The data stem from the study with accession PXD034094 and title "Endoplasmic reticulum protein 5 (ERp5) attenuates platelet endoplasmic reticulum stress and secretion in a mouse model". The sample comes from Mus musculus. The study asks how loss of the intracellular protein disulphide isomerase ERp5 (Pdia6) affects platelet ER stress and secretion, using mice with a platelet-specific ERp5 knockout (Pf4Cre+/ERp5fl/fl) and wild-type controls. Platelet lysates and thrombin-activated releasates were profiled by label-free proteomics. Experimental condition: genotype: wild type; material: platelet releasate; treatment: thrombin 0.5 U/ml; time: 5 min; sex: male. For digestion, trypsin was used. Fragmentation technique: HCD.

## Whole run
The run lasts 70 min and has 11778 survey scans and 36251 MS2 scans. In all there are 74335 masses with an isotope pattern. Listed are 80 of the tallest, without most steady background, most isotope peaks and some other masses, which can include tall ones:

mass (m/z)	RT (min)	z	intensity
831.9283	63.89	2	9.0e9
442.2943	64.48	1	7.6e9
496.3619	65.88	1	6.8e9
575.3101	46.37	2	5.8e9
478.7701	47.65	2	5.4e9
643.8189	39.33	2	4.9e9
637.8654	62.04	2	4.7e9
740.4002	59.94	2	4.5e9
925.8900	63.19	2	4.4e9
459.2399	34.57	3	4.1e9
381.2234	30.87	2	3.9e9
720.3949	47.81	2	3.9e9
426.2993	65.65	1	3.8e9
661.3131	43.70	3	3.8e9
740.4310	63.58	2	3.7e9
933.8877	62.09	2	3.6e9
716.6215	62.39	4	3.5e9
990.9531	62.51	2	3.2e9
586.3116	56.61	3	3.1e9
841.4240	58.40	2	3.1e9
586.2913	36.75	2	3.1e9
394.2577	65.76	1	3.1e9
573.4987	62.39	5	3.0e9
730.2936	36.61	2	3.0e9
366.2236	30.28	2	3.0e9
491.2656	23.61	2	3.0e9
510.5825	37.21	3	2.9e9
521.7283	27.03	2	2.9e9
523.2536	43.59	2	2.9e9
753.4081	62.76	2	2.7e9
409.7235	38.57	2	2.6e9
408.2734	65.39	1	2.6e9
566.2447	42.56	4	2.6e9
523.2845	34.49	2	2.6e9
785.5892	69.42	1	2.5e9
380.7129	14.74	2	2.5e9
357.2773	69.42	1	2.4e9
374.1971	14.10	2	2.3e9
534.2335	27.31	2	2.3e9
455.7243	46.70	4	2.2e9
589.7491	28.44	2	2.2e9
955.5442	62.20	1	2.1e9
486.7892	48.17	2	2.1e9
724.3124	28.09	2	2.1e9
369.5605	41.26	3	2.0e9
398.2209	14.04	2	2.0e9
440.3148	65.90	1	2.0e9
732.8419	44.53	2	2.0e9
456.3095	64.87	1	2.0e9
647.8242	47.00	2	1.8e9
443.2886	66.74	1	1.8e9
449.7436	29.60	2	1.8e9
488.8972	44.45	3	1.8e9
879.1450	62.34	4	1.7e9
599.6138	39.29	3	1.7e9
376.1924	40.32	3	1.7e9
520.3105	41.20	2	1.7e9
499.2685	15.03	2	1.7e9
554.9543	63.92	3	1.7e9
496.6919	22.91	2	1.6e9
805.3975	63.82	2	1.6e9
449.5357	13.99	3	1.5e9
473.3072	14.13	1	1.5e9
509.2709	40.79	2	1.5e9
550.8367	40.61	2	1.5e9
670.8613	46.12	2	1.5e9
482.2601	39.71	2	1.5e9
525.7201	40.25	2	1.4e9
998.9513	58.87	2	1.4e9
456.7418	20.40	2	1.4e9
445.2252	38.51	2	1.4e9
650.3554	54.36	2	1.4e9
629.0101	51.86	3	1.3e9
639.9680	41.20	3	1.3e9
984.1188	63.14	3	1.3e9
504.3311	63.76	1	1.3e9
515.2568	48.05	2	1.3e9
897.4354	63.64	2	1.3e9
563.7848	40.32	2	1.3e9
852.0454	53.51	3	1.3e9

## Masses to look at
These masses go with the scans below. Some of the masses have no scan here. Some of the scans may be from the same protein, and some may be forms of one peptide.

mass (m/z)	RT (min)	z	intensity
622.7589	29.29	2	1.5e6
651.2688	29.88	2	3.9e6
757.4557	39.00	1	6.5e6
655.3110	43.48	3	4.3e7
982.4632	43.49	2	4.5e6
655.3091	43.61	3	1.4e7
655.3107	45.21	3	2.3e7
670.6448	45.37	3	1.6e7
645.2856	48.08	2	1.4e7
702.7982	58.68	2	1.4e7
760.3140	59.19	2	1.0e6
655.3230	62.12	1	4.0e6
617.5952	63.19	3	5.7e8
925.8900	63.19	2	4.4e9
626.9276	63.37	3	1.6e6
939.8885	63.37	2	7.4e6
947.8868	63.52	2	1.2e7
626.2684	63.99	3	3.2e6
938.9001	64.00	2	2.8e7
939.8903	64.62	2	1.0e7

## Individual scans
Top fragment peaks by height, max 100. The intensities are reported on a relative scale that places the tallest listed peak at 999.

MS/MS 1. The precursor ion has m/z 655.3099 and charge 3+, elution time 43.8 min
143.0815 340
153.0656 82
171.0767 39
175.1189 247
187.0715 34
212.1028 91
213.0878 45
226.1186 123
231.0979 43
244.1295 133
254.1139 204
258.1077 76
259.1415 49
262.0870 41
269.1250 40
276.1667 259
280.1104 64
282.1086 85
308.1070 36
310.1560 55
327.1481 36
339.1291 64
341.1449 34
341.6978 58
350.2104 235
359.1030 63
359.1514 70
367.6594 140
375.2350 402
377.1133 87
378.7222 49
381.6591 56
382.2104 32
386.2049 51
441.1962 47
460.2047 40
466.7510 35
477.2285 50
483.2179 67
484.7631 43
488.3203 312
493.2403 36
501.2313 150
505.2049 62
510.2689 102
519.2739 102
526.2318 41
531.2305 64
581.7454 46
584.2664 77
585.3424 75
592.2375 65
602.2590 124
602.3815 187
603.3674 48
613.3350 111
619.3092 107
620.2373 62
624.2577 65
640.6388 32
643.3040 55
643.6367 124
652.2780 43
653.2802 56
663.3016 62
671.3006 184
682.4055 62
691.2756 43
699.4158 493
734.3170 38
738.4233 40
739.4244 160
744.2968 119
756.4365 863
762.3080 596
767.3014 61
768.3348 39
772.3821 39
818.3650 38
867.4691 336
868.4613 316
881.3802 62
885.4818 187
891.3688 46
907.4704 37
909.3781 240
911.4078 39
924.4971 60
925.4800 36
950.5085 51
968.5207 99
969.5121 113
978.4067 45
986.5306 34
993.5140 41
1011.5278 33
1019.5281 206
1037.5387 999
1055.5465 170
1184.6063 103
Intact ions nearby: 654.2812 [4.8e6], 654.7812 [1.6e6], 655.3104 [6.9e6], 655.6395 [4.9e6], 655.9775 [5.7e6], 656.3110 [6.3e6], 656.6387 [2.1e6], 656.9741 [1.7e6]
Likeliest peptide: AADKDTC(cam)FST(-h2o)EGPNLVTR (leaning, 70%) or AADKDTC(cam)FS(-h2o)TEGPNLVTR (doubtful, 15%)
Peak labels (first sequence): 143.0815 = b(2), 153.0656 = internal ST(-h2o)-H2O, 171.0767 = internal ST(-h2o), 175.1189 = y(1), 187.0715 = internal AD, 212.1028 = internal PN, 213.0878 = internal T(-h2o)E, 244.1295 = internal DK, 258.1077 = b(3), 259.1415 = y(2)-NH3, 262.0870 = internal TC(cam), 269.1250 = internal GPN, 276.1667 = y(2), 280.1104 = internal C(cam)F-CO, 308.1070 = internal C(cam)F, 341.6978 = y(6)-NH3++, 350.2104 = y(6)++, 359.1030 = internal DTC(cam)-H2O, 375.2350 = y(3), 377.1133 = internal DTC(cam), 378.7222 = y(7)++, 381.6591 = b(7)++, 382.2104 = internal GPNL, 386.2049 = b(4), 460.2047 = internal DKDT, 483.2179 = b(5)-H2O, 484.7631 = y(9)++, 488.3203 = y(4), 501.2313 = b(5), 505.2049 = internal KDTC(cam), 519.2739 = y(10)-H2O++, 584.2664 = b(6)-H2O, 585.3424 = y(5)-NH3, 624.2577 = b(12)-H2O++, 699.4158 = y(6), 734.3170 = a(7), 738.4233 = y(7)-H2O, 744.2968 = b(7)-H2O, 756.4365 = y(7), 762.3080 = b(7), 867.4691 = y(8)-H2O, 868.4613 = y(8)-NH3, 881.3802 = a(8), 885.4818 = y(8), 891.3688 = b(8)-H2O, 909.3781 = b(8), 950.5085 = y(9)-H2O, 968.5207 = y(9), 978.4067 = b(9)-H2O, 1037.5387 = y(10)-H2O, 1055.5465 = y(10), 1184.6063 = y(11)-H2O

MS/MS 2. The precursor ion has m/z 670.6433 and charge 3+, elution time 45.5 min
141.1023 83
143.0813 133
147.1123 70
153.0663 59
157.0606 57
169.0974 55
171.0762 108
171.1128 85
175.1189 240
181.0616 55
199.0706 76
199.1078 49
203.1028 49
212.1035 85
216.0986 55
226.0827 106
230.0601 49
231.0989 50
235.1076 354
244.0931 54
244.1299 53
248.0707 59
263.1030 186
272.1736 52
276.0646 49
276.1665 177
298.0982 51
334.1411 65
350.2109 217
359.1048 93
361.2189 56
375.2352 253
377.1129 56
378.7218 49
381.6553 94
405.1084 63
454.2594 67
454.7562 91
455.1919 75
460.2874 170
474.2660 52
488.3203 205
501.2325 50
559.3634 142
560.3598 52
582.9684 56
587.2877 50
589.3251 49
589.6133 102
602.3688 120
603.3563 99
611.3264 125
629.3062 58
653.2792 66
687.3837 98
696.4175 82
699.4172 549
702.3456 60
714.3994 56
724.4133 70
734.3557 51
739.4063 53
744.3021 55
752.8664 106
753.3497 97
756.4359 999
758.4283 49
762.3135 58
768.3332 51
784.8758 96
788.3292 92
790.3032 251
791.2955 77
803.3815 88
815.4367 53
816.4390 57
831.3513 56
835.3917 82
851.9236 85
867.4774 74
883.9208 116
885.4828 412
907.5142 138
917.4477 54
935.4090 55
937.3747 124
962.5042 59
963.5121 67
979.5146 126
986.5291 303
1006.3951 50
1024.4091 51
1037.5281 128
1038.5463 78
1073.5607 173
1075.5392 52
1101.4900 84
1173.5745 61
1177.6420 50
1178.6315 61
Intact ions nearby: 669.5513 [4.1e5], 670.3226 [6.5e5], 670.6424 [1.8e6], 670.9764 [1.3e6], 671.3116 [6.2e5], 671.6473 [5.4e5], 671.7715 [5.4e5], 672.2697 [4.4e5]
Likeliest peptide: AADKDT(fo)C(cam)FSTEGPNLVTR (leaning, 75%) or (fo)-AADKDTC(cam)FSTEGPNLVTR (doubtful, 5%)
Peak labels (first sequence): 143.0813 = b(2), 175.1189 = y(1), 203.1028 = internal TE-CO, 212.1035 = internal PN, 231.0989 = internal TE, 235.1076 = internal FS, 244.1299 = internal DK, 276.1665 = y(2), 350.2109 = y(6)++, 375.2352 = y(3), 378.7218 = y(7)++, 405.1084 = internal DT(fo)C(cam), 488.3203 = y(4), 501.2325 = b(5), 602.3688 = y(5), 699.4172 = y(6), 739.4063 = y(7)-NH3, 756.4359 = y(7), 762.3135 = a(7), 790.3032 = b(7), 867.4774 = y(8)-H2O, 885.4828 = y(8), 937.3747 = b(8), 986.5291 = y(9), 1006.3951 = b(9)-H2O, 1024.4091 = b(9), 1073.5607 = y(10)

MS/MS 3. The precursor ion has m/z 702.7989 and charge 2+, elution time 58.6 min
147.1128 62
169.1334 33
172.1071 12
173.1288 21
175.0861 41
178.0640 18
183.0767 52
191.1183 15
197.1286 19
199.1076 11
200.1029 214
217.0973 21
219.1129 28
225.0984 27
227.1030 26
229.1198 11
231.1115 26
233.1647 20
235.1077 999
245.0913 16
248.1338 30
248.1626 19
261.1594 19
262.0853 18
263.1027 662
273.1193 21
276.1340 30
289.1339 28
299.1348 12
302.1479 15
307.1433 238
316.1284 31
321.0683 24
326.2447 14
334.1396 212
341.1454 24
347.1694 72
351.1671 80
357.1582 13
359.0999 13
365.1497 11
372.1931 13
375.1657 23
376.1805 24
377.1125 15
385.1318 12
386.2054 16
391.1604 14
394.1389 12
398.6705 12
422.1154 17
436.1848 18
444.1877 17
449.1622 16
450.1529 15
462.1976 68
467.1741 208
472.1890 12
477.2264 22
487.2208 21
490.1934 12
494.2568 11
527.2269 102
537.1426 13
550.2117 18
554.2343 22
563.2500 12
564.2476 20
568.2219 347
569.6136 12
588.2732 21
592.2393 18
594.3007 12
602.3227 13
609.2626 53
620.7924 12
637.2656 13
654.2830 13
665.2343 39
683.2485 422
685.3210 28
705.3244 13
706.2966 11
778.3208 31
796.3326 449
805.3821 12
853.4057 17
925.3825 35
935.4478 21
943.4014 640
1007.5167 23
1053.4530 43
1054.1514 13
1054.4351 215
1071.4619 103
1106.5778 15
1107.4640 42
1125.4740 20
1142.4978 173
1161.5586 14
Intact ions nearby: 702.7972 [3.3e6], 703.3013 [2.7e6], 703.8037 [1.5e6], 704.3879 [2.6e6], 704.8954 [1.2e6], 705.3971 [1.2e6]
Likeliest peptide: DFAQFLDTC(cam)C(cam)K (confident, 99%)
Peak labels: 147.1128 = y(1), 172.1071 = internal AQ-CO, 191.1183 = internal FA-CO, 200.1029 = internal AQ, 219.1129 = internal FA, 229.1198 = internal LD, 233.1647 = internal FL-CO, 235.1077 = a(2), 245.0913 = b(2)-H2O, 261.1594 = internal FL, 262.0853 = internal TC(cam), 263.1027 = b(2), 276.1340 = internal QF, 289.1339 = y(2)-H2O, 307.1433 = y(2), 316.1284 = b(3)-H2O, 321.0683 = internal C(cam)C(cam), 334.1396 = b(3), 347.1694 = internal FAQ, 359.0999 = internal DTC(cam)-H2O, 377.1125 = internal DTC(cam), 398.6705 = y(6)++, 422.1154 = internal TC(cam)C(cam), 444.1877 = b(4)-H2O, 449.1622 = y(3)-H2O, 462.1976 = b(4), 467.1741 = y(3), 490.1934 = internal LDTC(cam), 527.2269 = y(8)-H2O++, 537.1426 = internal DTC(cam)C(cam), 550.2117 = y(4)-H2O, 568.2219 = y(4), 592.2393 = b(5)-NH3, 609.2626 = b(5), 665.2343 = y(5)-H2O, 683.2485 = y(5), 705.3244 = b(6)-NH3, 778.3208 = y(6)-H2O, 796.3326 = y(6), 925.3825 = y(7)-H2O, 943.4014 = y(7), 1053.4530 = y(8)-H2O, 1054.4351 = y(8)-NH3, 1071.4619 = y(8), 1125.4740 = y(9)-NH3, 1142.4978 = y(9)

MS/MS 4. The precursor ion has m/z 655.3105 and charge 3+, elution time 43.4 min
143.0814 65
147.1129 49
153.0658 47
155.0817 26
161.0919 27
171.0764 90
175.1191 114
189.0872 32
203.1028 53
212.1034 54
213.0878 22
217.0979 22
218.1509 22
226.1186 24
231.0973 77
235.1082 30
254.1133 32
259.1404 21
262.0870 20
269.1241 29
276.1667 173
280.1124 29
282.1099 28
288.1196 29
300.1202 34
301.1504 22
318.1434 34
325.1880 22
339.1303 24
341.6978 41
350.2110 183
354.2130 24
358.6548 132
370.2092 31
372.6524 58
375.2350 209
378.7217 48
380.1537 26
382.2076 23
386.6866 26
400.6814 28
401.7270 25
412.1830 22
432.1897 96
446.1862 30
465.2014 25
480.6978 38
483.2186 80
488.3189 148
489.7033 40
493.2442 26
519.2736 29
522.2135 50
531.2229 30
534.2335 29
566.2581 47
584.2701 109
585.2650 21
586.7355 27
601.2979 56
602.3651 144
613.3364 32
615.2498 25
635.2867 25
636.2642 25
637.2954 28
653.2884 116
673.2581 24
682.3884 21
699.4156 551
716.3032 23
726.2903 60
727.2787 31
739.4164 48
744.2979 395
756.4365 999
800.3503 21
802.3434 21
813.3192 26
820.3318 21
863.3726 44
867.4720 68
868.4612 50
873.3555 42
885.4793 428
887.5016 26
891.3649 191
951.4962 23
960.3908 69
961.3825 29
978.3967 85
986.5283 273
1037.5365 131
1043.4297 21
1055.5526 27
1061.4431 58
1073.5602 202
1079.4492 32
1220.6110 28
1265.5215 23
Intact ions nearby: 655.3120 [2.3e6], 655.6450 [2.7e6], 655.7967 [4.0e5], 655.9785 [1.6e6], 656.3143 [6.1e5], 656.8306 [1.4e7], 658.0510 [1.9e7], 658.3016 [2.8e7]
Likeliest peptide: AAD(-h2o)KDTC(cam)FSTEGPNLVTR (tentative, 40%) or AADKD(-h2o)TC(cam)FSTEGPNLVTR (tentative, 40%) or AADKDT(-h2o)C(cam)FSTEGPNLVTR (doubtful, 5%)
Peak labels (first sequence): 143.0814 = b(2), 155.0817 = internal GP, 161.0919 = internal ST-CO, 171.0764 = internal ST-H2O, 175.1191 = y(1), 189.0872 = internal ST, 203.1028 = internal TE-CO, 212.1034 = a(3), 213.0878 = internal TE-H2O, 217.0979 = internal FS-H2O, 226.1186 = internal D(-h2o)K, 231.0973 = internal TE, 235.1082 = internal FS, 259.1404 = y(2)-NH3, 262.0870 = internal TC(cam), 269.1241 = internal GPN, 276.1667 = y(2), 288.1196 = internal TEG, 325.1880 = internal PNL, 341.6978 = y(6)-NH3++, 350.2110 = y(6)++, 370.2092 = y(7)-NH3++, 372.6524 = b(7)++, 375.2350 = y(3), 378.7217 = y(7)++, 382.2076 = internal GPNL, 412.1830 = internal AD(-h2o)KD, 446.1862 = b(8)++, 465.2014 = internal FSTE, 480.6978 = b(9)-H2O++, 483.2186 = b(5), 488.3189 = y(4), 489.7033 = b(9)++, 531.2229 = b(10)-H2O++, 566.2581 = b(6)-H2O, 584.2701 = b(6), 602.3651 = y(5), 682.3884 = y(6)-NH3, 699.4156 = y(6), 716.3032 = a(7), 726.2903 = b(7)-H2O, 727.2787 = b(7)-NH3, 739.4164 = y(7)-NH3, 744.2979 = b(7), 756.4365 = y(7), 863.3726 = a(8), 867.4720 = y(8)-H2O, 873.3555 = b(8)-H2O, 885.4793 = y(8), 891.3649 = b(8), 960.3908 = b(9)-H2O, 978.3967 = b(9), 986.5283 = y(9), 1055.5526 = y(10)-H2O, 1061.4431 = b(10)-H2O, 1073.5602 = y(10), 1079.4492 = b(10), 1265.5215 = b(12)

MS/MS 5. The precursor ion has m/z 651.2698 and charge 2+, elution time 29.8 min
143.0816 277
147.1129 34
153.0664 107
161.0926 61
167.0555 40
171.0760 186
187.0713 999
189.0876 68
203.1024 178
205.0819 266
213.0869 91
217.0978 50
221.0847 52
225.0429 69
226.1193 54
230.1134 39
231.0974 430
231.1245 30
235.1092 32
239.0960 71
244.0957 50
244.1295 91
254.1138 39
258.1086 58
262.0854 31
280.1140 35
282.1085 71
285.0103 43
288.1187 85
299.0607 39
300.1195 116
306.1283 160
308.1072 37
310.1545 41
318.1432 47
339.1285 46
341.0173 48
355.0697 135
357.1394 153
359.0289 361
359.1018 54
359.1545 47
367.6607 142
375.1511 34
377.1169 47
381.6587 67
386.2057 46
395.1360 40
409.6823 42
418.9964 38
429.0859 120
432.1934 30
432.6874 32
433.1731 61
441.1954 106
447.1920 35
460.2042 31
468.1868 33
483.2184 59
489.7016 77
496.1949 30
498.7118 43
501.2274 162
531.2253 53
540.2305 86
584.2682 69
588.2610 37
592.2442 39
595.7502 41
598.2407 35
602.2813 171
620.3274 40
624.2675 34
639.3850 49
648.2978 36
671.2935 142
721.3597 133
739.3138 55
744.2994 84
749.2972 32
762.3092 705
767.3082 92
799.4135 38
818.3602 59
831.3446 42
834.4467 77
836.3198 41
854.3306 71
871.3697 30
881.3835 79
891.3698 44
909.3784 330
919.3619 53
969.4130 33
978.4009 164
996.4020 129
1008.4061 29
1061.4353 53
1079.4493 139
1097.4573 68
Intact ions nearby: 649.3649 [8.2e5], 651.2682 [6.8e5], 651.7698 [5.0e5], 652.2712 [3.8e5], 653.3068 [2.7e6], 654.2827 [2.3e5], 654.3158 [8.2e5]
Likeliest peptide: AADKDTC(cam)FSTEG (confident, 99%)
Peak labels: 143.0816 = b(2), 161.0926 = internal ST-CO, 171.0760 = internal ST-H2O, 187.0713 = y(2)-H2O, 189.0876 = internal ST, 203.1024 = internal TE-CO, 205.0819 = y(2), 213.0869 = internal TE-H2O, 217.0978 = internal FS-H2O, 230.1134 = a(3), 231.0974 = internal TE, 235.1092 = internal FS, 244.1295 = internal DK, 258.1086 = b(3), 262.0854 = internal TC(cam), 280.1140 = internal C(cam)F-CO, 288.1187 = y(3)-H2O, 306.1283 = y(3), 308.1072 = internal C(cam)F, 359.1545 = internal DKD, 375.1511 = y(4)-H2O, 381.6587 = b(7)++, 386.2057 = b(4), 395.1360 = internal C(cam)FS, 460.2042 = internal DKDT, 483.2184 = b(5)-H2O, 489.7016 = b(9)-H2O++, 498.7118 = b(9)++, 501.2274 = b(5), 540.2305 = y(5), 584.2682 = b(6)-H2O, 602.2813 = b(6), 744.2994 = b(7)-H2O, 762.3092 = b(7), 881.3835 = a(8), 891.3698 = b(8)-H2O, 909.3784 = b(8), 978.4009 = b(9)-H2O, 996.4020 = b(9), 1079.4493 = b(10)-H2O, 1097.4573 = b(10)

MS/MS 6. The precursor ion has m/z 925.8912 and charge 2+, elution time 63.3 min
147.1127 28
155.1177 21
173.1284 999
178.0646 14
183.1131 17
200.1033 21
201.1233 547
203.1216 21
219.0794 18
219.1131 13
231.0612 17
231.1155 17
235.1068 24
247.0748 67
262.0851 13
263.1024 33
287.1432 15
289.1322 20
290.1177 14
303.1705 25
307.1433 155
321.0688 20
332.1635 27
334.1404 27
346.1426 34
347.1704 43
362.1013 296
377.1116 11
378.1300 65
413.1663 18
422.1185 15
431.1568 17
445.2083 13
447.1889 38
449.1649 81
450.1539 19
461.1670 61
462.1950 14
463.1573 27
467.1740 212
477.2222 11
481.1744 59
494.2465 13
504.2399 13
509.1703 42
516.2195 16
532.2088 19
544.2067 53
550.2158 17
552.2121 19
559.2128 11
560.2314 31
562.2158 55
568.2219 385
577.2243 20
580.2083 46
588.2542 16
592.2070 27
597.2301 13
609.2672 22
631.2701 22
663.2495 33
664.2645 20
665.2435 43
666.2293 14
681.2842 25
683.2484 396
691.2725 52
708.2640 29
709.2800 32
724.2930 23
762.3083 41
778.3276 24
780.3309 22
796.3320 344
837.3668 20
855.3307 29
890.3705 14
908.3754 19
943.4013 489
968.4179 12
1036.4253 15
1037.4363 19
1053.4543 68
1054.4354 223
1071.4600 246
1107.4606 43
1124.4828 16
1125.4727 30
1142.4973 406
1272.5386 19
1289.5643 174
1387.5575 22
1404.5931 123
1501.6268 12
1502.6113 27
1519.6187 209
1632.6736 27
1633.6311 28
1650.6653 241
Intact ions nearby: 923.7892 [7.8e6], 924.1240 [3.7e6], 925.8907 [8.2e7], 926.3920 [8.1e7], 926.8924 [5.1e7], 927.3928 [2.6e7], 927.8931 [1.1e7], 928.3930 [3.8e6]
Against scan 3, the neutral mass is about 446.18 Da heavier. Shared peaks include that scan's y(2), y(3), y(4), y(5), y(6), y(7), y(8) and y(9). Moved by the same mass: that scan's b(2) to 709.2800 (b(6) here), b(4) to 908.3754 (b(8) here).
Likeliest peptide: TVMDDFAQFLDTC(cam)C(cam)K (confident, 99%)
Peak labels: 147.1127 = y(1), 173.1284 = a(2), 183.1131 = b(2)-H2O, 200.1033 = internal AQ, 201.1233 = b(2), 203.1216 = internal VM-CO, 219.0794 = internal MD-CO, 219.1131 = internal FA, 231.0612 = internal DD, 231.1155 = internal VM, 235.1068 = internal DF-CO, 247.0748 = internal MD, 262.0851 = internal TC(cam), 263.1024 = internal DF, 289.1322 = y(2)-H2O, 290.1177 = y(2)-NH3, 307.1433 = y(2), 321.0688 = internal C(cam)C(cam), 332.1635 = b(3), 334.1404 = internal DFA, 346.1426 = internal VMD, 347.1704 = internal FAQ, 362.1013 = internal MDD, 377.1116 = internal DTC(cam), 378.1300 = internal DDF, 422.1185 = internal TC(cam)C(cam), 447.1889 = b(4), 449.1649 = y(3)-H2O, 461.1670 = internal VMDD, 462.1950 = internal DFAQ, 467.1740 = y(3), 509.1703 = internal MDDF, 544.2067 = b(5)-H2O, 550.2158 = y(4)-H2O, 562.2158 = b(5), 568.2219 = y(4), 665.2435 = y(5)-H2O, 683.2484 = y(5), 691.2725 = b(6)-H2O, 709.2800 = b(6), 762.3083 = b(7)-H2O, 778.3276 = y(6)-H2O, 796.3320 = y(6), 890.3705 = b(8)-H2O, 908.3754 = b(8), 943.4013 = y(7), 1037.4363 = b(9)-H2O, 1053.4543 = y(8)-H2O, 1054.4354 = y(8)-NH3, 1071.4600 = y(8), 1124.4828 = y(9)-H2O, 1125.4727 = y(9)-NH3, 1142.4973 = y(9), 1272.5386 = y(10)-NH3, 1289.5643 = y(10), 1387.5575 = y(11)-NH3, 1404.5931 = y(11), 1519.6187 = y(12), 1633.6311 = y(13)-NH3, 1650.6653 = y(13)

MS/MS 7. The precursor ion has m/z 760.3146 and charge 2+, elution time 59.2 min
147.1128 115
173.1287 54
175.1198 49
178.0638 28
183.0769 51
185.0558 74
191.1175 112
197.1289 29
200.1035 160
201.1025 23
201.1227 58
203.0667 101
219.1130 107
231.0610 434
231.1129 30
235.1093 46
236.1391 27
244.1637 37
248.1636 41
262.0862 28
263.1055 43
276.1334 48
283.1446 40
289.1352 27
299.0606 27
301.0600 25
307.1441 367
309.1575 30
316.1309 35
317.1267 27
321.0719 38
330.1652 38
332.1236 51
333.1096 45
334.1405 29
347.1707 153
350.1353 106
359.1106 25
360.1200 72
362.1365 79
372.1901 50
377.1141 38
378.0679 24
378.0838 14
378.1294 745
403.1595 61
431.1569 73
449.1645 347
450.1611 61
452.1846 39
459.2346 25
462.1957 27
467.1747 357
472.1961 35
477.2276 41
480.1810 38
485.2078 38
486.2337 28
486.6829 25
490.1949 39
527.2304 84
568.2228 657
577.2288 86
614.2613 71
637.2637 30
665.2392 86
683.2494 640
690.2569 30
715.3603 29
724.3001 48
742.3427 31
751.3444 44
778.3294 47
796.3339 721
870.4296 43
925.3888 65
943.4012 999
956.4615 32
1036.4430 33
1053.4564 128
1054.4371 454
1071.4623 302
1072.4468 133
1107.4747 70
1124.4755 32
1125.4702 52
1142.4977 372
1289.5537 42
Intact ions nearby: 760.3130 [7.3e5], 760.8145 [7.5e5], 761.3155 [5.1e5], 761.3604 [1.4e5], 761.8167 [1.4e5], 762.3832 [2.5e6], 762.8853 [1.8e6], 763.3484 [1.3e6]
Against scan 3, this peptide measures about 115.03 Da heavier. Recurring here: that scan's y(2), y(3), y(4), y(5), y(6), y(7), y(8) and y(9). Moved by the same mass: that scan's b(2) to 378.1294 (b(3) here), b(3) to 449.1645 (b(4) here), b(4) to 577.2288 (b(5) here), b(5) to 724.3001 (b(6) here).
Likeliest peptide: DDFAQFLDTC(cam)C(cam)K (confident, 99%)
Peak labels: 147.1128 = y(1), 191.1175 = internal FA-CO, 200.1035 = internal AQ, 203.0667 = a(2), 219.1130 = internal FA, 231.0610 = b(2), 262.0862 = internal TC(cam), 276.1334 = internal QF, 289.1352 = y(2)-H2O, 307.1441 = y(2), 330.1652 = internal LDT, 334.1405 = internal DFA, 347.1707 = internal FAQ, 350.1353 = a(3), 360.1200 = b(3)-H2O, 377.1141 = internal DTC(cam), 378.1294 = b(3), 431.1569 = b(4)-H2O, 449.1645 = b(4), 462.1957 = internal DFAQ, 467.1747 = y(3), 490.1949 = internal LDTC(cam), 527.2304 = y(8)-H2O++, 568.2228 = y(4), 577.2288 = b(5), 665.2392 = y(5)-H2O, 683.2494 = y(5), 724.3001 = b(6), 778.3294 = y(6)-H2O, 796.3339 = y(6), 925.3888 = y(7)-H2O, 943.4012 = y(7), 1053.4564 = b(9), 1054.4371 = y(8)-NH3, 1071.4623 = y(8), 1125.4702 = y(9)-NH3, 1142.4977 = y(9)

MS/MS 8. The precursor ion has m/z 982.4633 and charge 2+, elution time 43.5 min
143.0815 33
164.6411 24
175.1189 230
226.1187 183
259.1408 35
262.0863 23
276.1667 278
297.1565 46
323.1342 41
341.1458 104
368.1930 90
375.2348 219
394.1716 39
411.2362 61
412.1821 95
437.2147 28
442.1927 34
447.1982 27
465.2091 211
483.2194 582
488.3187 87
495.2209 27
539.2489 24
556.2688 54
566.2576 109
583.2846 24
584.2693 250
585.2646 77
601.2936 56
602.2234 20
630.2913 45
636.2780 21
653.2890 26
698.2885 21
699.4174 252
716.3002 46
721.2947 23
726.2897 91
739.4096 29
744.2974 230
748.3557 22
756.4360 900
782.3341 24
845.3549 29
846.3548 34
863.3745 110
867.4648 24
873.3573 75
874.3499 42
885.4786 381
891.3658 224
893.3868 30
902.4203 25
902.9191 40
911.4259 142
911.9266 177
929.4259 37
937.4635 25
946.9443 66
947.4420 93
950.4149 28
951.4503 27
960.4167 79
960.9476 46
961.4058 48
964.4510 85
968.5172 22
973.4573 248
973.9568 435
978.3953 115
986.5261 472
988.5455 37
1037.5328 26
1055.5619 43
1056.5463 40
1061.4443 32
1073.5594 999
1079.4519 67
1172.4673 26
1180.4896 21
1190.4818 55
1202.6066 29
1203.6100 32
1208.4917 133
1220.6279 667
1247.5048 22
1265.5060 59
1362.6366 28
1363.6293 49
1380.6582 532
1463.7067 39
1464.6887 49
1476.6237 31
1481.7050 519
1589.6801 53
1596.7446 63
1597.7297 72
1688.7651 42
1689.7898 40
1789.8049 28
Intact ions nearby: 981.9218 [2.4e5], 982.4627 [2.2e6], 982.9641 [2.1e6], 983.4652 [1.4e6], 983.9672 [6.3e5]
Likeliest peptide: AAD(-h2o)KDTC(cam)FSTEGPNLVTR (fairly confident, 85%) or AADKD(-h2o)TC(cam)FSTEGPNLVTR (doubtful, 5%)
Peak labels (first sequence): 143.0815 = b(2), 175.1189 = y(1), 226.1187 = internal D(-h2o)K, 259.1408 = y(2)-NH3, 262.0863 = internal TC(cam), 276.1667 = y(2), 297.1565 = internal AD(-h2o)K, 341.1458 = internal D(-h2o)KD, 368.1930 = b(4), 375.2348 = y(3), 412.1821 = internal AD(-h2o)KD, 442.1927 = internal D(-h2o)KDT, 465.2091 = b(5)-H2O, 483.2194 = b(5), 488.3187 = y(4), 556.2688 = a(6), 566.2576 = b(6)-H2O, 584.2693 = b(6), 699.4174 = y(6), 716.3002 = a(7), 726.2897 = b(7)-H2O, 739.4096 = y(7)-NH3, 744.2974 = b(7), 756.4360 = y(7), 863.3745 = a(8), 867.4648 = y(8)-H2O, 873.3573 = b(8)-H2O, 885.4786 = y(8), 891.3658 = b(8), 902.4203 = y(16)-H2O++, 902.9191 = y(16)-NH3++, 911.4259 = y(16)++, 911.9266 = y(16)++ isotope, 946.9443 = y(17)++, 947.4420 = y(17)++ isotope, 968.5172 = y(9)-H2O, 973.4573 = precursor-H2O++, 973.9568 = precursor-NH3++, 978.3953 = b(9), 986.5261 = y(9), 1061.4443 = b(10)-H2O, 1073.5594 = y(10), 1079.4519 = b(10), 1180.4896 = a(11), 1190.4818 = b(11)-H2O, 1202.6066 = y(11)-H2O, 1203.6100 = y(11)-NH3, 1208.4917 = b(11), 1220.6279 = y(11), 1247.5048 = b(12)-H2O, 1265.5060 = b(12), 1362.6366 = y(12)-H2O, 1363.6293 = y(12)-NH3, 1380.6582 = y(12), 1463.7067 = y(13)-H2O, 1464.6887 = y(13)-NH3, 1481.7050 = y(13), 1589.6801 = b(15), 1596.7446 = y(14), 1688.7651 = b(16), 1789.8049 = b(17)

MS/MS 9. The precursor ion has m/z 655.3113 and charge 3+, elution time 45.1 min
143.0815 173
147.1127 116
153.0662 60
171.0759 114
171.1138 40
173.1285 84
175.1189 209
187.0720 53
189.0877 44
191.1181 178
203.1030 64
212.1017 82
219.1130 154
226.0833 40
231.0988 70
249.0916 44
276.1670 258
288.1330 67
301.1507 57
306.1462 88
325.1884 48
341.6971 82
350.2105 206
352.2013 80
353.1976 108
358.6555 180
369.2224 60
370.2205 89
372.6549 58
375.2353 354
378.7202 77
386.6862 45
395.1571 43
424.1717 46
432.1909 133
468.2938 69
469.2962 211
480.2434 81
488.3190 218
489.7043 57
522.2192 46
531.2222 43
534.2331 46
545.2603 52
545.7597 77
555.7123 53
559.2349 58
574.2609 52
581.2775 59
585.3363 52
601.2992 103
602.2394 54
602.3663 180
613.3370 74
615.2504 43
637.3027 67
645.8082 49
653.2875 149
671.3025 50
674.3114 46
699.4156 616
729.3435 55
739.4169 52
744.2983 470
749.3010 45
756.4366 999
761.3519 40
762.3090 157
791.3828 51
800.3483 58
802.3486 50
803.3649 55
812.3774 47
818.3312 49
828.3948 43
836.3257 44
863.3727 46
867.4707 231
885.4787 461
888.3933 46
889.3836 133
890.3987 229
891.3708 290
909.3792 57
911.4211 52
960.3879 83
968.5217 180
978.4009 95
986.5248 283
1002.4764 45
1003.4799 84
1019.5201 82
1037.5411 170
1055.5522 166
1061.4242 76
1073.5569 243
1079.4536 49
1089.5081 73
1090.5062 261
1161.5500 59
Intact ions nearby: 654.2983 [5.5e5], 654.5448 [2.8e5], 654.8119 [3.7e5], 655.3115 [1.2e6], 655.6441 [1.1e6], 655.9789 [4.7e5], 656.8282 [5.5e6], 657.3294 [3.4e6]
Likeliest peptide: AADKDTC(cam)FS(-h2o)TEGPNLVTR (tentative, 40%) or AADKD(-h2o)TC(cam)FSTEGPNLVTR (doubtful, 15%) or AAD(-h2o)KDTC(cam)FSTEGPNLVTR (doubtful, 15%) or AADKDT(-h2o)C(cam)FSTEGPNLVTR (doubtful, 15%)
Peak labels (first sequence): 143.0815 = b(2), 153.0662 = internal S(-h2o)T-H2O, 171.0759 = internal S(-h2o)T, 175.1189 = y(1), 187.0720 = internal AD, 203.1030 = internal TE-CO, 212.1017 = internal PN, 231.0988 = internal TE, 276.1670 = y(2), 325.1884 = internal PNL, 341.6971 = y(6)-NH3++, 350.2105 = y(6)++, 372.6549 = b(7)-H2O++, 375.2353 = y(3), 378.7202 = y(7)++, 488.3190 = y(4), 489.7043 = b(9)++, 531.2222 = b(10)-H2O++, 585.3363 = y(5)-NH3, 602.3663 = y(5), 699.4156 = y(6), 739.4169 = y(7)-NH3, 744.2983 = b(7)-H2O, 756.4366 = y(7), 762.3090 = b(7), 867.4707 = y(8)-H2O, 885.4787 = y(8), 891.3708 = b(8)-H2O, 909.3792 = b(8), 911.4211 = y(16)++, 960.3879 = b(9)-H2O, 968.5217 = y(9)-H2O, 978.4009 = b(9), 986.5248 = y(9), 1037.5411 = y(10)-H2O, 1055.5522 = y(10), 1061.4242 = b(10)-H2O, 1079.4536 = b(10)

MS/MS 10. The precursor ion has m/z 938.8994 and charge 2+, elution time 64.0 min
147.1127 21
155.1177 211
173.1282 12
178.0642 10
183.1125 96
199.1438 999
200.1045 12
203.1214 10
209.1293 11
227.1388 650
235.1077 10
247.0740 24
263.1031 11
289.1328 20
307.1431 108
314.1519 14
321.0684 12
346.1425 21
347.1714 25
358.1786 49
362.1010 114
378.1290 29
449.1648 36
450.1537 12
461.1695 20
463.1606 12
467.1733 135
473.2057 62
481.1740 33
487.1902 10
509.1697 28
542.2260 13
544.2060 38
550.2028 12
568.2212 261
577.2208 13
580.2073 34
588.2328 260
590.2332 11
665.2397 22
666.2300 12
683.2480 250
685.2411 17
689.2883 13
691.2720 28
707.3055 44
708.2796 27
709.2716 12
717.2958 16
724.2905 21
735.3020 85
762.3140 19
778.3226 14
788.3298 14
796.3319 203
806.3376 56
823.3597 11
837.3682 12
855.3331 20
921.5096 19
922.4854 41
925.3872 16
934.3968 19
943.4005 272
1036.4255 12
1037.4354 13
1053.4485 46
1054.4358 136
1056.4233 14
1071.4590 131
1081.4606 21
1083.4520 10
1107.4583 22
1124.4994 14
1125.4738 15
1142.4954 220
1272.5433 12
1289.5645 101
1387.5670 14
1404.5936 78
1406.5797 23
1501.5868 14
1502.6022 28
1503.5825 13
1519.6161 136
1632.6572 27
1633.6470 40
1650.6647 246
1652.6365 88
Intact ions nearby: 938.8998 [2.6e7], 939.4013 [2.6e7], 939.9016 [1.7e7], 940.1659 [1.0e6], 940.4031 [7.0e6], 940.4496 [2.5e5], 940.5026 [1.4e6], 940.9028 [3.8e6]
Against scan 6, the neutral mass is about 26.02 Da heavier. Recurring here: scan 6's y(6), y(7), y(8), y(9), y(10), y(11), y(12) and y(13). Moved by the same mass: scan 6's b(2) to 227.1388, b(3) to 358.1786, b(4) to 473.2057, b(5) to 588.2328, b(6) to 735.3020.
Likeliest peptide: (+26)-TVMDDFAQFLDTC(cam)C(cam)K (leaning, 80%)
Peak labels: 147.1127 = y(1), 199.1438 = a(2), 200.1045 = internal AQ, 209.1293 = b(2)-H2O, 227.1388 = b(2), 235.1077 = internal DF-CO, 247.0740 = internal MD, 263.1031 = internal DF, 289.1328 = y(2)-H2O, 307.1431 = y(2), 321.0684 = internal C(cam)C(cam), 346.1425 = internal VMD, 347.1714 = internal FAQ, 358.1786 = b(3), 362.1010 = internal MDD, 378.1290 = internal DDF, 449.1648 = y(3)-H2O, 461.1695 = internal VMDD, 467.1733 = y(3), 473.2057 = b(4), 509.1697 = internal MDDF, 568.2212 = y(4), 588.2328 = b(5), 665.2397 = y(5)-H2O, 683.2480 = y(5), 707.3055 = a(6), 717.2958 = b(6)-H2O, 735.3020 = b(6), 778.3226 = y(6)-H2O, 788.3298 = b(7)-H2O, 796.3319 = y(6), 806.3376 = b(7), 925.3872 = y(7)-H2O, 934.3968 = b(8), 943.4005 = y(7), 1053.4485 = y(8)-H2O, 1054.4358 = y(8)-NH3, 1071.4590 = y(8), 1081.4606 = b(9), 1125.4738 = y(9)-NH3, 1142.4954 = y(9), 1272.5433 = y(10)-NH3, 1289.5645 = y(10), 1387.5670 = y(11)-NH3, 1404.5936 = y(11), 1502.6022 = y(12)-NH3, 1519.6161 = y(12), 1632.6572 = y(13)-H2O, 1633.6470 = y(13)-H2O isotope, 1650.6647 = y(13)

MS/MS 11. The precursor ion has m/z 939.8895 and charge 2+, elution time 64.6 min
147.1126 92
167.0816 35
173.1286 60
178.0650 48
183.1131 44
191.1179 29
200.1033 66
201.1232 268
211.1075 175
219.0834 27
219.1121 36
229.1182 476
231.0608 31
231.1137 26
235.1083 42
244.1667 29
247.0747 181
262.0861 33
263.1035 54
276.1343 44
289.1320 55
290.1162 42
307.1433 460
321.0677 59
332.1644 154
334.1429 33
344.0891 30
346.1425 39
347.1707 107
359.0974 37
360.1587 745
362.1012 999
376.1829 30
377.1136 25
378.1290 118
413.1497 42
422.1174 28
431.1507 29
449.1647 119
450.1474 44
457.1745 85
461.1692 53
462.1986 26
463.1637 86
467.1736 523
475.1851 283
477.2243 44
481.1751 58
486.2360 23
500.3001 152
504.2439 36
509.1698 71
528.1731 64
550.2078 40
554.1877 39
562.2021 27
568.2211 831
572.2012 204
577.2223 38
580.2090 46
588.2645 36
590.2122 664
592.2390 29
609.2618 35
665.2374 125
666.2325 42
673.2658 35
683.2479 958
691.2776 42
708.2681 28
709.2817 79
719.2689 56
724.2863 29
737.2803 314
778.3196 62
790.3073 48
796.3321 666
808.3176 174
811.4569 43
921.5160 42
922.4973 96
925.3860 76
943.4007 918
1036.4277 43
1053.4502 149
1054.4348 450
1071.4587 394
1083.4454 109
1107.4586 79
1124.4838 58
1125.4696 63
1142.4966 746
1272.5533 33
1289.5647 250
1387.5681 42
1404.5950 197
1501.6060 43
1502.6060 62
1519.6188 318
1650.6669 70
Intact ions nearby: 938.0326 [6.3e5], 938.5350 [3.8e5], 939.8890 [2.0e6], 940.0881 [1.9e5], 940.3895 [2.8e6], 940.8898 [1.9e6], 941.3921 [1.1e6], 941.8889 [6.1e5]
Relative to scan 6, this peptide measures about 28.00 Da heavier. Shared peaks include scan 6's y(6), y(7), y(8), y(9), y(10), y(11), y(12) and y(13). Shifted by that mass: scan 6's b(2) to 229.1182, b(3) to 360.1587, b(4) to 475.1851, b(5) to 590.2122, b(6) to 737.2803.
Likeliest peptide: (fo)-TVMDDFAQFLDTC(cam)C(cam)K (fairly confident, 85%)
Peak labels: 147.1126 = y(1), 191.1179 = internal FA-CO, 200.1033 = internal AQ, 201.1232 = a(2), 211.1075 = b(2)-H2O, 219.1121 = internal FA, 229.1182 = b(2), 231.0608 = internal DD, 231.1137 = internal VM, 235.1083 = internal DF-CO, 247.0747 = internal MD, 262.0861 = internal TC(cam), 263.1035 = internal DF, 276.1343 = internal QF, 289.1320 = y(2)-H2O, 290.1162 = y(2)-NH3, 307.1433 = y(2), 321.0677 = internal C(cam)C(cam), 332.1644 = a(3), 346.1425 = internal VMD, 347.1707 = internal FAQ, 360.1587 = b(3), 362.1012 = internal MDD, 377.1136 = internal DTC(cam), 378.1290 = internal DDF, 422.1174 = internal TC(cam)C(cam), 449.1647 = y(3)-H2O, 450.1474 = y(3)-NH3, 457.1745 = b(4)-H2O, 461.1692 = internal VMDD, 462.1986 = internal DFAQ, 467.1736 = y(3), 475.1851 = b(4), 504.2439 = internal QFLD, 509.1698 = internal MDDF, 550.2078 = y(4)-H2O, 568.2211 = y(4), 572.2012 = b(5)-H2O, 590.2122 = b(5), 665.2374 = y(5)-H2O, 683.2479 = y(5), 709.2817 = a(6), 719.2689 = b(6)-H2O, 737.2803 = b(6), 778.3196 = y(6)-H2O, 790.3073 = b(7)-H2O, 796.3321 = y(6), 808.3176 = b(7), 925.3860 = y(7)-H2O, 943.4007 = y(7), 1053.4502 = y(8)-H2O, 1054.4348 = y(8)-NH3, 1071.4587 = y(8), 1083.4454 = b(9), 1124.4838 = y(9)-H2O, 1125.4696 = y(9)-NH3, 1142.4966 = y(9), 1289.5647 = y(10), 1387.5681 = y(11)-NH3, 1404.5950 = y(11), 1501.6060 = y(12)-H2O, 1502.6060 = y(12)-H2O isotope, 1519.6188 = y(12), 1650.6669 = y(13)

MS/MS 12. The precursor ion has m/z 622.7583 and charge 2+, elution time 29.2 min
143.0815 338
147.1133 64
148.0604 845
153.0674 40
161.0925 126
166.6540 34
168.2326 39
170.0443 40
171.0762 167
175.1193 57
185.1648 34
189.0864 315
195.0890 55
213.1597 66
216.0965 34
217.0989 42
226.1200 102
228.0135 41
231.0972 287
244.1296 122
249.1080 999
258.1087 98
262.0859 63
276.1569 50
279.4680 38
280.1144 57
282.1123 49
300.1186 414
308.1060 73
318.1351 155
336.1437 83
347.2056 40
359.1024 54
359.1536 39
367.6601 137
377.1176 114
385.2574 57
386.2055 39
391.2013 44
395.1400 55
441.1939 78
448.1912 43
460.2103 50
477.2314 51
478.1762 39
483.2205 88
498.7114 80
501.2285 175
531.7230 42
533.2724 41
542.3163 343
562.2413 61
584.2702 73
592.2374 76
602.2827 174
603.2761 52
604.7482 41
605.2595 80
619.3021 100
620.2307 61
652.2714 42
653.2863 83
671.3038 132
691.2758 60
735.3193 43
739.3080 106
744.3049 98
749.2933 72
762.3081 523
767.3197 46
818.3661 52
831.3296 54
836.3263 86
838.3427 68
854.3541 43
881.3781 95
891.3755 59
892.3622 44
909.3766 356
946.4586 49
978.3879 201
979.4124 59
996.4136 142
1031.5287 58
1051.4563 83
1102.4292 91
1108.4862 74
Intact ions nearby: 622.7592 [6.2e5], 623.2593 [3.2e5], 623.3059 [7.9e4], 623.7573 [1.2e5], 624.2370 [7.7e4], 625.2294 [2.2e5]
Relative to scan 5, this peptide measures about 57.02 Da lighter. The peaks in common include scan 5's b(3), b(4), b(5), b(6), b(7), b(8), b(9) and b(9)++. Shifted by that mass: that scan's y(2) to 148.0604 (y(1) here), y(3) to 249.1080 (y(2) here).
Likeliest peptide: AADKDTC(cam)FSTE (confident, 99%)
Peak labels: 143.0815 = b(2), 148.0604 = y(1), 161.0925 = internal ST-CO, 171.0762 = internal ST-H2O, 189.0864 = internal ST, 231.0972 = y(2)-H2O, 244.1296 = internal DK, 249.1080 = y(2), 258.1087 = b(3), 262.0859 = internal TC(cam), 308.1060 = internal C(cam)F, 318.1351 = y(3)-H2O, 336.1437 = y(3), 359.1536 = internal DKD, 386.2055 = b(4), 395.1400 = internal C(cam)FS, 483.2205 = b(5)-H2O, 498.7114 = b(9)++, 501.2285 = b(5), 584.2702 = b(6)-H2O, 602.2827 = b(6), 744.3049 = b(7)-H2O, 762.3081 = b(7), 881.3781 = a(8), 891.3755 = b(8)-H2O, 892.3622 = b(8)-NH3, 909.3766 = b(8), 978.3879 = b(9)-H2O, 996.4136 = b(9), 1102.4292 = y(9)

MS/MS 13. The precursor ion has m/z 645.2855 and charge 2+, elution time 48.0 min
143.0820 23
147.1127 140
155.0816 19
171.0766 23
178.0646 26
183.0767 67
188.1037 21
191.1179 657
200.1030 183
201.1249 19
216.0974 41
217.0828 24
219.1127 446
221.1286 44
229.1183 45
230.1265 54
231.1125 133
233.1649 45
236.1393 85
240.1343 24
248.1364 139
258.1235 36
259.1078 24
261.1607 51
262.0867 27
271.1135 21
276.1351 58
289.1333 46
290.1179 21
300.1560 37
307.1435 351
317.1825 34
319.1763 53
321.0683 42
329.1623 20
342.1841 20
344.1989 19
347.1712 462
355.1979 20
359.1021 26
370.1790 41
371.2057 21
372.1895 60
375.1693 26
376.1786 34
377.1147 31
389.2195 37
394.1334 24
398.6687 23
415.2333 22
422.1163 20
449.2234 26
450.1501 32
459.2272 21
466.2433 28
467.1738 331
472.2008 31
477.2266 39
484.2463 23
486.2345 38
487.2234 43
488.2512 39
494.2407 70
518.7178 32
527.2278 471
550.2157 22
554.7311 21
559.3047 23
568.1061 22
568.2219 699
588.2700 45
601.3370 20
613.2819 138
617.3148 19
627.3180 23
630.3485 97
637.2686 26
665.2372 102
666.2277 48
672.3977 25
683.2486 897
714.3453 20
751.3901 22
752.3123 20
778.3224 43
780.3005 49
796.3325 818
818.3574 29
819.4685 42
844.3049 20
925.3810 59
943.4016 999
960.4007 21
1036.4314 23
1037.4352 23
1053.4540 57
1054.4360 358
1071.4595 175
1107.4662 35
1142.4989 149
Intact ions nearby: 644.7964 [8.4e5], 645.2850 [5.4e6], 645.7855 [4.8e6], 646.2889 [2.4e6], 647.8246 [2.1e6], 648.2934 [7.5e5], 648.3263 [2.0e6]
Relative to scan 3, the neutral mass is about 115.03 Da lighter. Shared peaks include that scan's y(3), y(4), y(5), y(6), y(6)++, y(7), y(8) and y(9). Moved by the same mass: scan 3's b(3) to 219.1127 (b(2) here), b(4) to 347.1712 (b(3) here), b(5) to 494.2407 (b(4) here).
Likeliest peptide: FAQFLDTC(cam)C(cam)K (confident, 99%)
Peak labels: 147.1127 = y(1), 191.1179 = a(2), 200.1030 = internal AQ, 201.1249 = internal LD-CO, 217.0828 = internal DT, 219.1127 = b(2), 229.1183 = internal LD, 233.1649 = internal FL-CO, 261.1607 = internal FL, 262.0867 = internal TC(cam), 276.1351 = internal QF, 289.1333 = y(2)-H2O, 290.1179 = y(2)-NH3, 307.1435 = y(2), 319.1763 = a(3), 321.0683 = internal C(cam)C(cam), 329.1623 = b(3)-H2O, 347.1712 = b(3), 359.1021 = internal DTC(cam)-H2O, 377.1147 = internal DTC(cam), 389.2195 = internal QFL, 398.6687 = y(6)++, 422.1163 = internal TC(cam)C(cam), 450.1501 = y(3)-NH3, 466.2433 = a(4), 467.1738 = y(3), 472.2008 = y(7)++, 494.2407 = b(4), 527.2278 = y(8)-H2O++, 550.2157 = y(4)-H2O, 568.2219 = y(4), 665.2372 = y(5)-H2O, 666.2277 = y(5)-NH3, 683.2486 = y(5), 778.3224 = y(6)-H2O, 796.3325 = y(6), 943.4016 = y(7), 1053.4540 = y(8)-H2O, 1054.4360 = y(8)-NH3, 1071.4595 = y(8), 1142.4989 = y(9)

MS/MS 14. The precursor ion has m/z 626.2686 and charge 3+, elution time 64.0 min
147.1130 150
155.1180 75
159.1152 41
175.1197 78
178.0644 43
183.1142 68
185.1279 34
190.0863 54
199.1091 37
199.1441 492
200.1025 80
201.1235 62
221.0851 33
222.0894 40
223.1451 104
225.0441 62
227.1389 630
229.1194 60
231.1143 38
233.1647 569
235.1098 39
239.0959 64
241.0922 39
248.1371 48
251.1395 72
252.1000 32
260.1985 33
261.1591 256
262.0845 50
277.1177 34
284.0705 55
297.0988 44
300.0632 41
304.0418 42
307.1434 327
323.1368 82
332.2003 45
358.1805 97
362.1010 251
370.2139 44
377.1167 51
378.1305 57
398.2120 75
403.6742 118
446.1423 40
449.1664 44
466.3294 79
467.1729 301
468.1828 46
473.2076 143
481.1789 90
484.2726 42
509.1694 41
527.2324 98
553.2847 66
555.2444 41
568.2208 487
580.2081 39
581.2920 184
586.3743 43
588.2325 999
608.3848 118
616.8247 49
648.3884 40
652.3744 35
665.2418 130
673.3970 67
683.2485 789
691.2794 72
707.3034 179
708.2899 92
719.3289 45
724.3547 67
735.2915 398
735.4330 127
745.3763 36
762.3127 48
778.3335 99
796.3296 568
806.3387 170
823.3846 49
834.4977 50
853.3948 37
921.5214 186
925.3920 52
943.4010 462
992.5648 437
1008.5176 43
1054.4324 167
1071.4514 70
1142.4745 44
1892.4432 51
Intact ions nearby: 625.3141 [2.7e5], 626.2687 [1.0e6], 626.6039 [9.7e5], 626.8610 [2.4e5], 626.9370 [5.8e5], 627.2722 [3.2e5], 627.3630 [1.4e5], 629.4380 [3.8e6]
Against scan 6, this peptide measures about 26.02 Da heavier. Shared peaks include scan 6's y(1), y(2), y(3), y(4), y(5), y(6), y(7) and y(8). Moved by the same mass: that scan's b(2) to 227.1389, b(3) to 358.1805, b(4) to 473.2076, b(5) to 588.2325.
Likeliest peptide: (+26)-TVMDDFAQFLDTC(cam)C(cam)K (fairly confident, 90%)
Peak labels: 147.1130 = y(1), 199.1441 = a(2), 200.1025 = internal AQ, 201.1235 = internal LD-CO, 227.1389 = b(2), 229.1194 = internal LD, 231.1143 = internal VM, 233.1647 = internal FL-CO, 261.1591 = internal FL, 262.0845 = internal TC(cam), 307.1434 = y(2), 358.1805 = b(3), 362.1010 = internal MDD, 378.1305 = internal DDF, 449.1664 = y(3)-H2O, 467.1729 = y(3), 473.2076 = b(4), 509.1694 = internal MDDF, 527.2324 = y(8)-H2O++, 568.2208 = y(4), 588.2325 = b(5), 665.2418 = y(5)-H2O, 683.2485 = y(5), 796.3296 = y(6), 806.3387 = b(7), 925.3920 = y(7)-H2O, 943.4010 = y(7), 1054.4324 = y(8)-NH3, 1071.4514 = y(8)

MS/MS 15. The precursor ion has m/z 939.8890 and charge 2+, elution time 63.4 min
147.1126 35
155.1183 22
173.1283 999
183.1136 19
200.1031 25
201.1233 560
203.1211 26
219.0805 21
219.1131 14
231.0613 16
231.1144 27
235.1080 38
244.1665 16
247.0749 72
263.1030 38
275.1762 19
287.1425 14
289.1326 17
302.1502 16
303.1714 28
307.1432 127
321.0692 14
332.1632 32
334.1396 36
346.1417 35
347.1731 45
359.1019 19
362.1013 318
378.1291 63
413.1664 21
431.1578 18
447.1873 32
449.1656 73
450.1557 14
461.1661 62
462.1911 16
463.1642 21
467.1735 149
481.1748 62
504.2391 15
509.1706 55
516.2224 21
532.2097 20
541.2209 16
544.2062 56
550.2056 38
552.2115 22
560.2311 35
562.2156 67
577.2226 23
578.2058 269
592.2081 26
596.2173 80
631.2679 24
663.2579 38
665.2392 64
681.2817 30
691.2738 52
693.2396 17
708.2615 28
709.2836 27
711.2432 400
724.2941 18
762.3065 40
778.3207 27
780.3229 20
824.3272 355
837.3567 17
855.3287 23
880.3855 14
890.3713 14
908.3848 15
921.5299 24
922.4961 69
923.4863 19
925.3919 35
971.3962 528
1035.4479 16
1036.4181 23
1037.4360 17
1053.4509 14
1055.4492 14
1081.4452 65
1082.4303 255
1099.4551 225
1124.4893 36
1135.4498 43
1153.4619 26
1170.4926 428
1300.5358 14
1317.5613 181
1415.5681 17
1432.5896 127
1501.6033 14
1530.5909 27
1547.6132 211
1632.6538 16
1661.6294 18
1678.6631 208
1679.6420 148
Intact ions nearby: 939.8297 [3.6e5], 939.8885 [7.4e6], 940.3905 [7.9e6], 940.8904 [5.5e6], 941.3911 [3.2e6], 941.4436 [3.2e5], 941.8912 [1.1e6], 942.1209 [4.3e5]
Same precursor as scan 11. A modification may sit on another residue here, which would move the fragments between the two sites. Shared peaks include scan 11's y(1), y(2) and y(3).
Likeliest peptide: TVMDDFAQFLDT(fo)C(cam)C(cam)K (fairly confident, 90%)
Peak labels: 147.1126 = y(1), 173.1283 = a(2), 183.1136 = b(2)-H2O, 200.1031 = internal AQ, 201.1233 = b(2), 203.1211 = internal VM-CO, 219.0805 = internal MD-CO, 219.1131 = internal FA, 231.0613 = internal DD, 231.1144 = internal VM, 235.1080 = internal DF-CO, 247.0749 = internal MD, 263.1030 = internal DF, 289.1326 = y(2)-H2O, 307.1432 = y(2), 321.0692 = internal C(cam)C(cam), 332.1632 = b(3), 334.1396 = internal DFA, 346.1417 = internal VMD, 347.1731 = internal FAQ, 362.1013 = internal MDD, 378.1291 = internal DDF, 447.1873 = b(4), 449.1656 = y(3)-H2O, 461.1661 = internal VMDD, 467.1735 = y(3), 509.1706 = internal MDDF, 541.2209 = y(8)-H2O++, 544.2062 = b(5)-H2O, 562.2156 = b(5), 578.2058 = y(4)-H2O, 596.2173 = y(4), 691.2738 = b(6)-H2O, 693.2396 = y(5)-H2O, 709.2836 = b(6), 711.2432 = y(5), 762.3065 = b(7)-H2O, 780.3229 = b(7), 824.3272 = y(6), 880.3855 = a(8), 890.3713 = b(8)-H2O, 908.3848 = b(8), 971.3962 = y(7), 1037.4360 = b(9)-H2O, 1055.4492 = b(9), 1081.4452 = y(8)-H2O, 1082.4303 = y(8)-NH3, 1099.4551 = y(8), 1153.4619 = y(9)-NH3, 1170.4926 = y(9), 1300.5358 = y(10)-NH3, 1317.5613 = y(10), 1415.5681 = y(11)-NH3, 1432.5896 = y(11), 1530.5909 = y(12)-NH3, 1547.6132 = y(12), 1661.6294 = y(13)-NH3, 1678.6631 = y(13)

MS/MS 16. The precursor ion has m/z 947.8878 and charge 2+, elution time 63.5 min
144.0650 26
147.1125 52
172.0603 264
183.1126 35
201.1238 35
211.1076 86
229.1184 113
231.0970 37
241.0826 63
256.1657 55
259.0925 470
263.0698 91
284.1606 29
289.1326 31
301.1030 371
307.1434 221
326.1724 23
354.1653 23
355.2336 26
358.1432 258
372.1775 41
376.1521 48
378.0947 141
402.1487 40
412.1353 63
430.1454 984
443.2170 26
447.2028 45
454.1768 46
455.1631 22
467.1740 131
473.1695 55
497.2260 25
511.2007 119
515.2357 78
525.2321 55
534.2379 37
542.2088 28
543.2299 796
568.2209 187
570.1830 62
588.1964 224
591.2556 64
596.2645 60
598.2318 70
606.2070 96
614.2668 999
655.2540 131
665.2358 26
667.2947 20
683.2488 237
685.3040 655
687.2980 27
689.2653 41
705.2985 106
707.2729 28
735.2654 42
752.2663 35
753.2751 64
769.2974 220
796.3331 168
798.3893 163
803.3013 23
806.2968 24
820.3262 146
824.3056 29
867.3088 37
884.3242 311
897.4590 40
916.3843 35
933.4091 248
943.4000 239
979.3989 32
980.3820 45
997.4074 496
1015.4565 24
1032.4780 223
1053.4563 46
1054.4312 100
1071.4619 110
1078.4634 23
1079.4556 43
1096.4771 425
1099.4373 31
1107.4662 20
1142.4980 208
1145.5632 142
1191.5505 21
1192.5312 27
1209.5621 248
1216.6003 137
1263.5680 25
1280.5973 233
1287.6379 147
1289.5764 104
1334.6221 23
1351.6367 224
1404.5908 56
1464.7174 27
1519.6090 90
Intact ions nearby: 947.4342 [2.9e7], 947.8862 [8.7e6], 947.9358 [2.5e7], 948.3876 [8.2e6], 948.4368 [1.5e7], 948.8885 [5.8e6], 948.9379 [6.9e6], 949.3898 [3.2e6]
Compared with scan 11, the neutral mass is about 16.00 Da heavier. Recurring here: that scan's y(4), y(5), y(6), y(7), y(8), y(9), y(11) and y(12). Moved by the same mass: that scan's b(3) to 376.1521, b(5) to 606.2070, b(6) to 753.2751, b(7) to 824.3056, b(9) to 1099.4373.
Likeliest peptide: T(fo)VM(ox)DDFAQFLDTC(cam)C(cam)K (tentative, 55%) or (fo)-TVM(ox)DDFAQFLDTC(cam)C(cam)K (doubtful, 30%)
Peak labels (first sequence): 147.1125 = y(1), 201.1238 = a(2), 211.1076 = b(2)-H2O, 229.1184 = b(2), 289.1326 = y(2)-H2O, 307.1434 = y(2), 358.1432 = b(3)-H2O, 376.1521 = b(3), 378.0947 = internal M(ox)DD, 467.1740 = y(3), 473.1695 = b(4)-H2O, 542.2088 = b(5)-CH4SO, 568.2209 = y(4), 588.1964 = b(5)-H2O, 606.2070 = b(5), 665.2358 = y(5)-H2O, 683.2488 = y(5), 735.2654 = b(6)-H2O, 753.2751 = b(6), 796.3331 = y(6), 806.2968 = b(7)-H2O, 824.3056 = b(7), 943.4000 = y(7), 1053.4563 = y(8)-H2O, 1054.4312 = y(8)-NH3, 1071.4619 = y(8), 1099.4373 = b(9), 1142.4980 = y(9), 1404.5908 = y(11), 1519.6090 = y(12)

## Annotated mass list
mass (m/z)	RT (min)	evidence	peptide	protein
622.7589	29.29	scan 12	AADKDTC(cam)FSTE	Alb
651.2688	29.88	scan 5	AADKDTC(cam)FSTEG	Alb
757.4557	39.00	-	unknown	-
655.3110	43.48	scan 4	AAD(-h2o)KDTC(cam)FSTEGPNLVTR (site uncertain)	Alb
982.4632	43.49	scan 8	AAD(-h2o)KDTC(cam)FSTEGPNLVTR (site uncertain)	Alb
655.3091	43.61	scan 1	AADKDTC(cam)FST(-h2o)EGPNLVTR (site uncertain)	Alb
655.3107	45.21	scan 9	AADKDTC(cam)FS(-h2o)TEGPNLVTR (site uncertain)	Alb
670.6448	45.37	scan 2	AADKDT(fo)C(cam)FSTEGPNLVTR (uncertain)	Alb, if the peptide is right
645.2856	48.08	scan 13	FAQFLDTC(cam)C(cam)K	Alb
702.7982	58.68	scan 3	DFAQFLDTC(cam)C(cam)K	Alb
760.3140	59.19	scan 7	DDFAQFLDTC(cam)C(cam)K	Alb
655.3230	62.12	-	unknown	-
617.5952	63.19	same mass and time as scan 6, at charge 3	TVMDDFAQFLDTC(cam)C(cam)K	Alb
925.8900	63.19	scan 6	TVMDDFAQFLDTC(cam)C(cam)K	Alb
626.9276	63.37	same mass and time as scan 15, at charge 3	TVMDDFAQFLDT(fo)C(cam)C(cam)K	Alb
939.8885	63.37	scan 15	TVMDDFAQFLDT(fo)C(cam)C(cam)K	Alb
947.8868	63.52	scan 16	T(fo)VM(ox)DDFAQFLDTC(cam)C(cam)K (site uncertain)	Alb
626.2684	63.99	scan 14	(+26)-TVMDDFAQFLDTC(cam)C(cam)K	Alb
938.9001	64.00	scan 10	(+26)-TVMDDFAQFLDTC(cam)C(cam)K (uncertain)	Alb, if the peptide is right
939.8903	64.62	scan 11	(fo)-TVMDDFAQFLDTC(cam)C(cam)K	Alb

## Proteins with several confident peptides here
- Scans 1, 3, 4, 5, 6, 7, 8, 9, 11, 12, 13, 14, 15 and 16: 7 peptides of Albumin (Alb, P07724). These scans cover residues 570-602 of its 608 residues. Scans 2 and 10 may belong here too.